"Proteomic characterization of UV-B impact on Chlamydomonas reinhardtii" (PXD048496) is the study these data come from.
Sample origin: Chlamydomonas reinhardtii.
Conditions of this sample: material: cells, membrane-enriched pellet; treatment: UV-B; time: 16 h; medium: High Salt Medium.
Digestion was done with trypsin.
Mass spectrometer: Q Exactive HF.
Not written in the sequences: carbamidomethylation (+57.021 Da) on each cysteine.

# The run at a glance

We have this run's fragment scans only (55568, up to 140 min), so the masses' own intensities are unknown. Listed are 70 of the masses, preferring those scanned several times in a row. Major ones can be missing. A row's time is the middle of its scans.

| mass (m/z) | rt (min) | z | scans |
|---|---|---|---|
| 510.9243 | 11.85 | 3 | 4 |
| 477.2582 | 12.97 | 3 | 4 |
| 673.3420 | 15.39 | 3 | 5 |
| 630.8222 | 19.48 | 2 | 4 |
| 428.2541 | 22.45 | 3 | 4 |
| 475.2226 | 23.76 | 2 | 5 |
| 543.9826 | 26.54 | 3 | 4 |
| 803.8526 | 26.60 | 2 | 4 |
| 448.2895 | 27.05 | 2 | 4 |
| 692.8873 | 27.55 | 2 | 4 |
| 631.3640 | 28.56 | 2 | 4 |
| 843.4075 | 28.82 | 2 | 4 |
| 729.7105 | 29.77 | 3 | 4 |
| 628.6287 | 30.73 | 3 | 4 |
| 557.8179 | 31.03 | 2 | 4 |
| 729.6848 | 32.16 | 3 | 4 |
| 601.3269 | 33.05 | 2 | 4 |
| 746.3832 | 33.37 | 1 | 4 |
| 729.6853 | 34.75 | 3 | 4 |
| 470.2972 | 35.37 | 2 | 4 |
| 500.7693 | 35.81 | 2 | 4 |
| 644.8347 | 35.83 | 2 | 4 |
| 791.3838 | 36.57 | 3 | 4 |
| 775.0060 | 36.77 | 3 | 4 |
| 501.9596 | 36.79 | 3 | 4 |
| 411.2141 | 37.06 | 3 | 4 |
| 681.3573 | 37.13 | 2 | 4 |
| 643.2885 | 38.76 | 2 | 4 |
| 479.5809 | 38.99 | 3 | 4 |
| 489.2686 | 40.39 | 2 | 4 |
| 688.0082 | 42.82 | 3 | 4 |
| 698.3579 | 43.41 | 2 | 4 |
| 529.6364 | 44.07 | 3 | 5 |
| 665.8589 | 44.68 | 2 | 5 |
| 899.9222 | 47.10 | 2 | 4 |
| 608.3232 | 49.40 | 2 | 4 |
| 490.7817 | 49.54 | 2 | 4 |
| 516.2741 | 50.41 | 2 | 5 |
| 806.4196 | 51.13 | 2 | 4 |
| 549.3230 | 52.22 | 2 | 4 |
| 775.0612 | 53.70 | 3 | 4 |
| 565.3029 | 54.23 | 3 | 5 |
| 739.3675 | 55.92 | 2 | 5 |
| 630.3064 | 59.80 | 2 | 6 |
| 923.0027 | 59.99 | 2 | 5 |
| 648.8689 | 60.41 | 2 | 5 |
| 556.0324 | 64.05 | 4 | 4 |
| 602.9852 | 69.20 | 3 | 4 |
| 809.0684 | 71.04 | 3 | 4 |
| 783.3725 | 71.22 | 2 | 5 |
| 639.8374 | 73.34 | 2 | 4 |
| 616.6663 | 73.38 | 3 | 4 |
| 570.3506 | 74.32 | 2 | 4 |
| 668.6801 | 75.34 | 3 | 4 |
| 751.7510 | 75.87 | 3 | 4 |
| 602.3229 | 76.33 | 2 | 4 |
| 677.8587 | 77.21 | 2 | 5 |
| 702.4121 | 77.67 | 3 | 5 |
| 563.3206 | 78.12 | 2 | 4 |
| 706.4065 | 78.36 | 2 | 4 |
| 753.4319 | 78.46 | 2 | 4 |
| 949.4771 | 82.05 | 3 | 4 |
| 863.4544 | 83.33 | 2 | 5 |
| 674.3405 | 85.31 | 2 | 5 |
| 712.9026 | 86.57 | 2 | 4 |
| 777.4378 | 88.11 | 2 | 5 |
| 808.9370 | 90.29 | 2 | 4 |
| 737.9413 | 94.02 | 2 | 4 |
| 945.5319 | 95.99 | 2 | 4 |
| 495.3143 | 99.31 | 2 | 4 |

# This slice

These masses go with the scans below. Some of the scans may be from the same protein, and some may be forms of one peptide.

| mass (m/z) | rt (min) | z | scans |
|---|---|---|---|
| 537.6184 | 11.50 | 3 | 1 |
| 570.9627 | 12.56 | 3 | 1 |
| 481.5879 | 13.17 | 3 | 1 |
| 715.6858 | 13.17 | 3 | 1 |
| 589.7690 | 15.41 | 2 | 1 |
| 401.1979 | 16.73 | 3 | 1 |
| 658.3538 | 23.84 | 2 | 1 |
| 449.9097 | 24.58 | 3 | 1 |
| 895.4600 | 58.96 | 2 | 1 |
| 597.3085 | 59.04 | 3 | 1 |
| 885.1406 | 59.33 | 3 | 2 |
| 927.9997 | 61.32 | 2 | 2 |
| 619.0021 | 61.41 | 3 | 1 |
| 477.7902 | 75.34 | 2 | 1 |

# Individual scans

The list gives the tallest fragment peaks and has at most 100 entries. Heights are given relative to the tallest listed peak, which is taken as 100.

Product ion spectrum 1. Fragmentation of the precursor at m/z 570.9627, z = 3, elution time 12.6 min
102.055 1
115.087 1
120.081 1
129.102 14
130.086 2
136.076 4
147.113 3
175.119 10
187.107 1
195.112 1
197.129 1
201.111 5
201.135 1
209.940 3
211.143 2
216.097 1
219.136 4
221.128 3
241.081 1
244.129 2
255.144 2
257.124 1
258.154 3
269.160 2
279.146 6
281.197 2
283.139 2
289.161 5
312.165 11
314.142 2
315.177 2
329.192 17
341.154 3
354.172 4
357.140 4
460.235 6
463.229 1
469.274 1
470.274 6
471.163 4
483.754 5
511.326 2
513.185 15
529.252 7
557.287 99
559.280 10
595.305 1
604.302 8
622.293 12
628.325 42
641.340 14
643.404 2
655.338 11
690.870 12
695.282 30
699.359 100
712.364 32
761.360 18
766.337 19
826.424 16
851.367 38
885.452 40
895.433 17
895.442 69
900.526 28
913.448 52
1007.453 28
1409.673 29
Leading candidate: KAGAGAGGAAGGSVAAPMPGR
Conf.: firm, 99%
Protein: Uncharacterized protein (CHLRE_06g278098v5, A0A2K3DNT9)
Peak assignments:
- 175.119: y(1)+
- 329.192: y(3)+
- 460.235: y(4)+
- 557.287: y(5)+
- 279.146: y(5)++
- 628.325: y(6)+
- 699.359: y(7)+
- 885.452: y(9)+
- 641.340: b(9)+
- 712.364: b(10)+
- 826.424: b(12)+
- 913.448: b(13)+
- 312.165: y(3)-NH3+
- 463.229: y(10)-NH3++
- 120.081: b(3)-H2O++
- 895.442: b(13)-H2O+
- 187.107: int SV
- 244.129: int GSV
- 257.124: int AGAG

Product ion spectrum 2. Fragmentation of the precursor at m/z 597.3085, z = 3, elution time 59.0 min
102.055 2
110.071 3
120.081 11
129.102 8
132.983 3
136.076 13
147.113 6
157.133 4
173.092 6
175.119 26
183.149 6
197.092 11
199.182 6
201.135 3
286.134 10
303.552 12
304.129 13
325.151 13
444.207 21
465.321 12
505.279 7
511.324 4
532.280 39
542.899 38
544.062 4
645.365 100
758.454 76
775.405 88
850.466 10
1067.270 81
Leading candidate: TASPTSAVDAMLLQQTR
Conf.: good, 90%
Protein: Uncharacterized protein (CHLRE_16g696000v5, A0A2K3CS95)
Peak assignments:
- 175.119: y(1)+
- 532.280: y(4)+
- 645.365: y(5)+
- 758.454: y(6)+
- 173.092: b(2)+

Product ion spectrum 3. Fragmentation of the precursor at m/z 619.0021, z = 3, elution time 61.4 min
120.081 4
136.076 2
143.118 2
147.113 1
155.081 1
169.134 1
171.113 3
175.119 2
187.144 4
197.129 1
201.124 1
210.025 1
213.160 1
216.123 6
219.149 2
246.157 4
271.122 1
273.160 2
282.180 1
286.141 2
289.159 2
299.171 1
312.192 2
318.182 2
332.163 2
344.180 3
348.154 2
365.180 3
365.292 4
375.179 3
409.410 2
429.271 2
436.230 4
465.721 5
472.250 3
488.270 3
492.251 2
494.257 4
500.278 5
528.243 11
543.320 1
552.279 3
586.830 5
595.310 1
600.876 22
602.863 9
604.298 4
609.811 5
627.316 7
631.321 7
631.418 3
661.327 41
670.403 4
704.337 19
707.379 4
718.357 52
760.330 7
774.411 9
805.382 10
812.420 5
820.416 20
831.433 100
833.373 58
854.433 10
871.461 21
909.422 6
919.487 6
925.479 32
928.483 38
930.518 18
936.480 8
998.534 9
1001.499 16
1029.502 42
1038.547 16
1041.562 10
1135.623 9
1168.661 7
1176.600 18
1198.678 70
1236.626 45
Leading candidate: TLGEVVSQLGPIGGSVDAR
Conf.: firm, 98%
Protein: Uncharacterized protein (CHLRE_16g696000v5, A0A2K3CS95)
Peak assignments:
- 175.119: y(1)+
- 246.157: y(2)+
- 604.298: y(6)+
- 661.327: y(7)+
- 774.411: y(8)+
- 871.461: y(9)+
- 436.230: y(9)++
- 928.483: y(10)+
- 1041.562: y(11)+
- 500.278: b(5)+
- 854.433: y(9)-NH3+
- 812.420: y(17)-NH3++
- 197.129: b(2)-H2O+
- 187.144: a(2)+

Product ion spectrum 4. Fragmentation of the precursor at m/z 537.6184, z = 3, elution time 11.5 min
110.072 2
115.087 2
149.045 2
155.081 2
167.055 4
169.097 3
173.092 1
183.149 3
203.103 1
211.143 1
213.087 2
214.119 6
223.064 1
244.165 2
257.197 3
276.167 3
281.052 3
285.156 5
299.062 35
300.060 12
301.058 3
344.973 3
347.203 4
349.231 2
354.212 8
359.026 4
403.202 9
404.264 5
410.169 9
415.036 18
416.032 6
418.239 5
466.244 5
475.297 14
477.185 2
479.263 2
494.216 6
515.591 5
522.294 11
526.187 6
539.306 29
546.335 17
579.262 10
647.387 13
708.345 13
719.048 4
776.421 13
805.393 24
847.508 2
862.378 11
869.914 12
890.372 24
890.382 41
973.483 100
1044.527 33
Leading candidate: AAAAPGKAPAPGGGAAGYR
Conf.: good, 90%
Protein: Uncharacterized protein (CHLRE_16g696000v5, A0A2K3CS95)
Peak assignments:
- 466.244: y(4)+
- 708.345: y(8)+
- 805.393: y(9)+
- 403.202: y(9)++
- 973.483: y(11)+
- 1044.527: y(12)+
- 214.119: b(3)+
- 285.156: b(4)+
- 115.087: a(2)+
- 354.212: int APGK
Probably co-isolated: ADSHDVHGAPLGPDETAATRK [z=4] - y(3)+ 404.264, y(4)+ 475.297, b(5)+ 526.187, y(5)+ 546.335, y(6)+ 647.387, b(9)+ 890.372

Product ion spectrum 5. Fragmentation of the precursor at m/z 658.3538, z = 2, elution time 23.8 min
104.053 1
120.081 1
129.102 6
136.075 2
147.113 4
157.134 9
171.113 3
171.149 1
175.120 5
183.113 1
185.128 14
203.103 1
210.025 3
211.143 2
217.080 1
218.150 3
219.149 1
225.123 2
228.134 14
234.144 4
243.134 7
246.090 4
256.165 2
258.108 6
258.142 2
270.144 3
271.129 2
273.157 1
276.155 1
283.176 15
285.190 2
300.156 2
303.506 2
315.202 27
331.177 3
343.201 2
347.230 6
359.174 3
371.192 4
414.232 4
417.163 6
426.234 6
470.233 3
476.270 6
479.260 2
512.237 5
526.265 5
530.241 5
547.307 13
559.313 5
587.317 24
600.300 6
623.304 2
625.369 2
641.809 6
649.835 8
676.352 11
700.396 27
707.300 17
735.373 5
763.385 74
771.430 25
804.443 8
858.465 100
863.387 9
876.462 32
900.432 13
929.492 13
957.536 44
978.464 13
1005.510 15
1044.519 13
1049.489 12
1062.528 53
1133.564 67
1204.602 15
Leading candidate: LGGMVSALGSQPAK
Conf.: firm, 99%
Protein: Uncharacterized protein (CHLRE_16g696000v5, A0A2K3CS95)
Peak assignments:
- 147.113: y(1)+
- 218.150: y(2)+
- 315.202: y(3)+
- 587.317: y(6)+
- 700.396: y(7)+
- 771.430: y(8)+
- 858.465: y(9)+
- 957.536: y(10)+
- 171.113: b(2)+
- 228.134: b(3)+
- 359.174: b(4)+
- 129.102: y(1)-H2O+
- 426.234: y(4)-NH3+
- 331.177: a(4)+
- 649.835: parent-NH3++
- 246.090: int GGM
- 258.142: int VSA
- 104.053: imm. M
Probably co-isolated: LAAGELSEAELSK [z=2] - b(2)+ 185.128, y(2)+ 234.144, b(3)+ 256.165, y(3)+ 347.230, y(4)+ 476.270, y(5)+ 547.307, y(6)+ 676.352, y(7)+ 763.385, y(8)+ 876.462, y(9)+ 1005.510, y(10)+ 1062.528, y(11)+ 1133.564, y(12)+ 1204.602

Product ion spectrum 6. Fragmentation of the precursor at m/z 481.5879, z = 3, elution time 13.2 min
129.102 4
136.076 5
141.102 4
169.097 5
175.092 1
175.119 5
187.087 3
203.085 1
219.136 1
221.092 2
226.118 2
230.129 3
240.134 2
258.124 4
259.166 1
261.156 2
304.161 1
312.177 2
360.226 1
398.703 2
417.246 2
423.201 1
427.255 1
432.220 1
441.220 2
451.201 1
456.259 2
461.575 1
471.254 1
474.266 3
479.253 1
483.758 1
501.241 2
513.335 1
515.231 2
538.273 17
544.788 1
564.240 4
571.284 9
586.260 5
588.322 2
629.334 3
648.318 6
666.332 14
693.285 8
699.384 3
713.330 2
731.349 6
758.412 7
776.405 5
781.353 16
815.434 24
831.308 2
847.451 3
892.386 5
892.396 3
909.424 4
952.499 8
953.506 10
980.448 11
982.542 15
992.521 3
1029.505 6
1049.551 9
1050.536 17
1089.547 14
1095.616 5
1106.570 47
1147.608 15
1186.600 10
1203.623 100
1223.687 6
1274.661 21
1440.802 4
Leading candidate: APAPGGGAAGYRLER
Conf.: firm, 99%
Protein: Uncharacterized protein (CHLRE_16g696000v5, A0A2K3CS95)
Peak assignments:
- 175.119: y(1)+
- 304.161: y(2)+
- 417.246: y(3)+
- 992.521: y(9)+
- 1049.551: y(10)+
- 1106.570: y(11)+
- 1203.623: y(12)+
- 1274.661: y(13)+
- 169.097: b(2)+
- 240.134: b(3)+
- 776.405: y(6)-NH3+
- 1089.547: y(11)-NH3+
- 544.788: y(11)-H2O++
- 1186.600: y(12)-NH3+
- 141.102: a(2)+
- 221.092: int GY
- 226.118: int APG
- 136.076: imm. Y
Probably co-isolated: AWMAAQDQPHER [z=3] - b(2)+ 258.124, y(3)+ 441.220, y(4)+ 538.273, y(5)+ 666.332, y(6)+ 781.353, y(8)+ 980.448

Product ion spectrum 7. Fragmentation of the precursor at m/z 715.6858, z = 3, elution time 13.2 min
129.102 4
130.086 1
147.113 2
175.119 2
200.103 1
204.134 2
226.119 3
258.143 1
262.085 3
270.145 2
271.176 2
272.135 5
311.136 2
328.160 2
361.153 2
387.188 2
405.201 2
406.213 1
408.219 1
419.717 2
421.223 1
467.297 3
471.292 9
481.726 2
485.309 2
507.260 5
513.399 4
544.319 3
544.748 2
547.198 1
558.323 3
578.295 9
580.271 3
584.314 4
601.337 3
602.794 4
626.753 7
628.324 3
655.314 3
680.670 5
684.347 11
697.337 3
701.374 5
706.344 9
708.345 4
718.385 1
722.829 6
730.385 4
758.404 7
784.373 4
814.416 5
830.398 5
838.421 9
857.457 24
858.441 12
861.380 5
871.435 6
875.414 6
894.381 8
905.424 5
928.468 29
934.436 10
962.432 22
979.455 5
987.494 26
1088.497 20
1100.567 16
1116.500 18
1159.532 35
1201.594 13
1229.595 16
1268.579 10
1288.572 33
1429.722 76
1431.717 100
Leading candidate: KAATLSEGVEACGGVHATCVK
Conf.: firm, 99%
Protein: Uncharacterized protein (CHLRE_16g696000v5, A0A2K3CS95)
Peak assignments:
- 147.113: y(1)+
- 406.213: y(3)+
- 507.260: y(4)+
- 578.295: y(5)+
- 814.416: y(7)+
- 871.435: y(8)+
- 928.468: y(9)+
- 1088.497: y(10)+
- 544.748: y(10)++
- 1159.532: y(11)+
- 580.271: y(11)++
- 1288.572: y(12)+
- 722.829: y(14)++
- 271.176: b(3)+
- 485.309: b(5)+
- 701.374: b(7)+
- 758.404: b(8)+
- 857.457: b(9)+
- 784.373: b(16)++
- 129.102: y(1)-H2O+
- 130.086: y(1)-NH3+
- 697.337: y(6)-H2O+
- 467.297: b(5)-H2O+
- 684.347: b(7)-NH3+
- 361.153: int TCV
- 387.188: int LSEG

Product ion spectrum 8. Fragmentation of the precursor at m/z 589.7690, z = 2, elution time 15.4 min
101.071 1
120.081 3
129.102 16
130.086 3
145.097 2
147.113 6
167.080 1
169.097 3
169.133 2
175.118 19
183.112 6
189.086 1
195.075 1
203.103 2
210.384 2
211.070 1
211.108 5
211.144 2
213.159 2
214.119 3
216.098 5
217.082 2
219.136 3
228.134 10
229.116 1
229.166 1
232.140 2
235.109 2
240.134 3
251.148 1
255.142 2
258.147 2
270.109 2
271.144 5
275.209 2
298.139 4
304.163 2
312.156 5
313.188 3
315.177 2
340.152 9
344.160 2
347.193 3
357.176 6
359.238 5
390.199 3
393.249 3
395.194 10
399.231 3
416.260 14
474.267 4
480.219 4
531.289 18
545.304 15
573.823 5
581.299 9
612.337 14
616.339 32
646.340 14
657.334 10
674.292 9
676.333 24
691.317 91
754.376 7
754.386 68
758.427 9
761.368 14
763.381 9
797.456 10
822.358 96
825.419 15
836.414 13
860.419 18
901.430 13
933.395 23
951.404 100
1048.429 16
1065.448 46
Leading candidate: LNEMCDQLR
Conf.: firm, 99%
Protein: Uncharacterized protein (CHLRE_06g302700v5, A0A2K3DR45)
Peak assignments:
- 175.118: y(1)+
- 416.260: y(3)+
- 531.289: y(4)+
- 691.317: y(5)+
- 822.358: y(6)+
- 951.404: y(7)+
- 1065.448: y(8)+
- 228.134: b(2)+
- 357.176: b(3)+
- 399.231: y(3)-NH3+
- 674.292: y(5)-NH3+
- 933.395: y(7)-H2O+
- 1048.429: y(8)-NH3+
- 211.108: b(2)-NH3+
- 340.152: b(3)-NH3+
- 101.071: imm. Q

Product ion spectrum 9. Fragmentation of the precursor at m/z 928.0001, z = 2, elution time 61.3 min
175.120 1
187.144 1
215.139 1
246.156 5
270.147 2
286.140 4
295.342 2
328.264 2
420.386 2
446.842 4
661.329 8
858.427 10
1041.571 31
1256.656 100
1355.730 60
The same neutral mass as scan 3, in a different charge state and at about the same time. The peaks in common include that scan's y(1)+, y(2)+, y(7)+ and y(11)+.
Leading candidate: TLGEVVSQLGPIGGSVDAR
Conf.: good, 90%
Protein: Uncharacterized protein (CHLRE_16g696000v5, A0A2K3CS95)
Peak assignments:
- 175.120: y(1)+
- 246.156: y(2)+
- 661.329: y(7)+
- 1041.571: y(11)+
- 1256.656: y(13)+
- 1355.730: y(14)+
- 215.139: b(2)+
- 187.144: a(2)+
- 286.140: int GEV

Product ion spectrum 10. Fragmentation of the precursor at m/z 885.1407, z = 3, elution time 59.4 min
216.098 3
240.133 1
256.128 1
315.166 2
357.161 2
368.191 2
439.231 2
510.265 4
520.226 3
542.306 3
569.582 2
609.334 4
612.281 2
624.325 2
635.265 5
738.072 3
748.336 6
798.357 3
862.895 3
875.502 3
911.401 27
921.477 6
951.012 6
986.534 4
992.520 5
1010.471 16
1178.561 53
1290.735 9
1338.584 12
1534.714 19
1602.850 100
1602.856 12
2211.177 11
Leading candidate: TNVQPAAAGAAVPSELLAAHELPGAAAR
Conf.: good, 90%
Protein: Uncharacterized protein (CHLRE_12g513950v5, A8JHB2)
Peak assignments:
- 542.306: y(6)+
- 921.477: y(9)+
- 992.520: y(10)+
- 1602.856: y(16)+
- 951.012: y(20)++
- 986.534: y(21)++
- 2211.177: y(24)+
- 216.098: b(2)+
- 315.166: b(3)+

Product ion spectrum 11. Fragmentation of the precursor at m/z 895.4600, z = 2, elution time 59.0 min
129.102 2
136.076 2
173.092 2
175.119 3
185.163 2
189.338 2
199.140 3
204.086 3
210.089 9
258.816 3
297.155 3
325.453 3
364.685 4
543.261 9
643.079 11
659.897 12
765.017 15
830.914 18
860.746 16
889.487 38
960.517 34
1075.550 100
Leading candidate: TASPTSAVDAMLLQQTR
Conf.: good, 90%
Protein: Uncharacterized protein (CHLRE_16g696000v5, A0A2K3CS95)
Peak assignments:
- 175.119: y(1)+
- 889.487: y(7)+
- 960.517: y(8)+
- 1075.550: y(9)+
- 173.092: b(2)+

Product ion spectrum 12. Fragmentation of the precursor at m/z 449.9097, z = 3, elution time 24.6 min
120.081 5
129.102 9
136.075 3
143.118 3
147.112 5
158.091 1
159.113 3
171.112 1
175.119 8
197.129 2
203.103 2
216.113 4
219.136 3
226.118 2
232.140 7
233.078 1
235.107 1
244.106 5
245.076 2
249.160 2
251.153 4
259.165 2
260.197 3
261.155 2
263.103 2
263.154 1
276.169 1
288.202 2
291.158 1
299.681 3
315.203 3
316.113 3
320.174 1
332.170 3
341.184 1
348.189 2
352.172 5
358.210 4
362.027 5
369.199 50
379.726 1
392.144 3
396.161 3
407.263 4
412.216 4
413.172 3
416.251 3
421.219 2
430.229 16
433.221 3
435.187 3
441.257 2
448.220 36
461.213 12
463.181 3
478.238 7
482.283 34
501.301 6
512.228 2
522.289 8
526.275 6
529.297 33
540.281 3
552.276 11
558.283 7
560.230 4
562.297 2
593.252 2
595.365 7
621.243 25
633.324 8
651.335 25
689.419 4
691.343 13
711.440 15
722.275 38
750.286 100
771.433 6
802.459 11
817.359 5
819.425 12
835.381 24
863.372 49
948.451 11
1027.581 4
Leading candidate: SVKDVPAEDFIK
Conf.: firm, 99%
Protein: Small ribosomal subunit protein eS19 (CHLRE_02g106600v5, A8I403)
Peak assignments:
- 147.112: y(1)+
- 260.197: y(2)+
- 407.263: y(3)+
- 522.289: y(4)+
- 651.335: y(5)+
- 819.425: y(7)+
- 315.203: b(3)+
- 430.229: b(4)+
- 529.297: b(5)+
- 129.102: y(1)-H2O+
- 633.324: y(5)-H2O+
- 412.216: b(4)-H2O+
- 159.113: a(2)+
- 501.301: a(5)+
- 120.081: imm. F

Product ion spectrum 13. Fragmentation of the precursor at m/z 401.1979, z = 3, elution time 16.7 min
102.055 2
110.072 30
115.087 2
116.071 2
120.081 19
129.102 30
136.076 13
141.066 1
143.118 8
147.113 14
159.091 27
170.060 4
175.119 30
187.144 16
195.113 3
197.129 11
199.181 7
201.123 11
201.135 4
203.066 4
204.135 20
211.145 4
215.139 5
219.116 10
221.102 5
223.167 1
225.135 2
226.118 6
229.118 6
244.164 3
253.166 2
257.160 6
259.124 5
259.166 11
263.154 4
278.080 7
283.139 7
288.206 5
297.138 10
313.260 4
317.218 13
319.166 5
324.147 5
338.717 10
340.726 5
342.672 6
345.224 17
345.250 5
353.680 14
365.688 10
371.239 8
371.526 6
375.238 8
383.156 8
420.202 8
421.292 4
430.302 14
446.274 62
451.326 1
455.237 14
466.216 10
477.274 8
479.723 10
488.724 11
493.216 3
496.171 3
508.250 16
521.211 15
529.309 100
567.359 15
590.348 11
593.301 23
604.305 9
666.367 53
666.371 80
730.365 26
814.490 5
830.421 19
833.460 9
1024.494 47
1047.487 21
Leading candidate: LDGWHM[Oxidation]TGLR
Conf.: firm, 99%
Protein: Uncharacterized protein (CHLRE_16g696000v5, A0A2K3CS95)
Peak assignments:
- 175.119: y(1)+
- 288.206: y(2)+
- 345.224: y(3)+
- 446.274: y(4)+
- 593.301: y(5)+
- 730.365: y(6)+
- 365.688: y(6)++
- 229.118: b(2)+
- 529.309: y(5)-CH4SO+
- 666.367: y(6)-CH4SO+
- 1024.494: y(9)-CH4SO+
- 201.123: a(2)+
- 110.072: imm. H
- 159.091: imm. W

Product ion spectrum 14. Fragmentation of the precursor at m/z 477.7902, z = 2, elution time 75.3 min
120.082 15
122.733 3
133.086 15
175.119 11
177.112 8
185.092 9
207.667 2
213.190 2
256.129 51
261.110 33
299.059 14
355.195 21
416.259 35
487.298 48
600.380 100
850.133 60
Leading candidate: [Formyl]-GVAVLAGALR
Conf.: good, 85%
Protein: Uncharacterized protein (CHLRE_06g302700v5, A0A2K3DR45)
Peak assignments:
- 175.119: y(1)+
- 416.259: y(4)+
- 487.298: y(5)+
- 600.380: y(6)+
- 185.092: b(2)+
- 256.129: b(3)+
- 355.195: b(4)+

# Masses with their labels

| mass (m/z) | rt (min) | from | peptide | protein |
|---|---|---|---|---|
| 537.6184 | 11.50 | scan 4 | AAAAPGKAPAPGGGAAGYR | Uncharacterized protein (A0A2K3CS95) |
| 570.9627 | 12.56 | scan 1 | KAGAGAGGAAGGSVAAPMPGR | Uncharacterized protein (A0A2K3DNT9) |
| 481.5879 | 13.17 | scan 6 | APAPGGGAAGYRLER | Uncharacterized protein (A0A2K3CS95) |
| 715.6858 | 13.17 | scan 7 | KAATLSEGVEACGGVHATCVK | Uncharacterized protein (A0A2K3CS95) |
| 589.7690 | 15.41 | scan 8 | LNEMCDQLR | Uncharacterized protein (A0A2K3DR45) |
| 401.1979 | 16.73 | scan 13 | LDGWHM[Oxidation]TGLR | Uncharacterized protein (A0A2K3CS95) |
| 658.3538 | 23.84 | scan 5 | LGGMVSALGSQPAK | Uncharacterized protein (A0A2K3CS95) |
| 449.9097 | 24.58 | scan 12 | SVKDVPAEDFIK | Small ribosomal subunit protein eS19 (A8I403) |
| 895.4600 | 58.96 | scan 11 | TASPTSAVDAMLLQQTR | Uncharacterized protein (A0A2K3CS95) |
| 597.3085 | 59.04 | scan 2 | TASPTSAVDAMLLQQTR | Uncharacterized protein (A0A2K3CS95) |
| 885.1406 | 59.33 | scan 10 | TNVQPAAAGAAVPSELLAAHELPGAAAR | Uncharacterized protein (A8JHB2) |
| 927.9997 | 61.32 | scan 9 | TLGEVVSQLGPIGGSVDAR | Uncharacterized protein (A0A2K3CS95) |
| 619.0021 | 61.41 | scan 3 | TLGEVVSQLGPIGGSVDAR | Uncharacterized protein (A0A2K3CS95) |
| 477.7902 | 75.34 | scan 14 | [Formyl]-GVAVLAGALR | Uncharacterized protein (A0A2K3DR45) |

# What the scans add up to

- Scans 2, 3, 4, 5, 6, 7, 9, 11 and 13: 7 peptides of Uncharacterized protein (CHLRE_16g696000v5, A0A2K3CS95). These scans cover residues 837-855, 915-949, 1054-1063, 1330-1351 and 1393-1409 of its 1493 residues.
- Scans 8 and 14: 2 peptides of Uncharacterized protein (CHLRE_06g302700v5, A0A2K3DR45). These scans cover residues 110-118 and 387-396 of its 557 residues.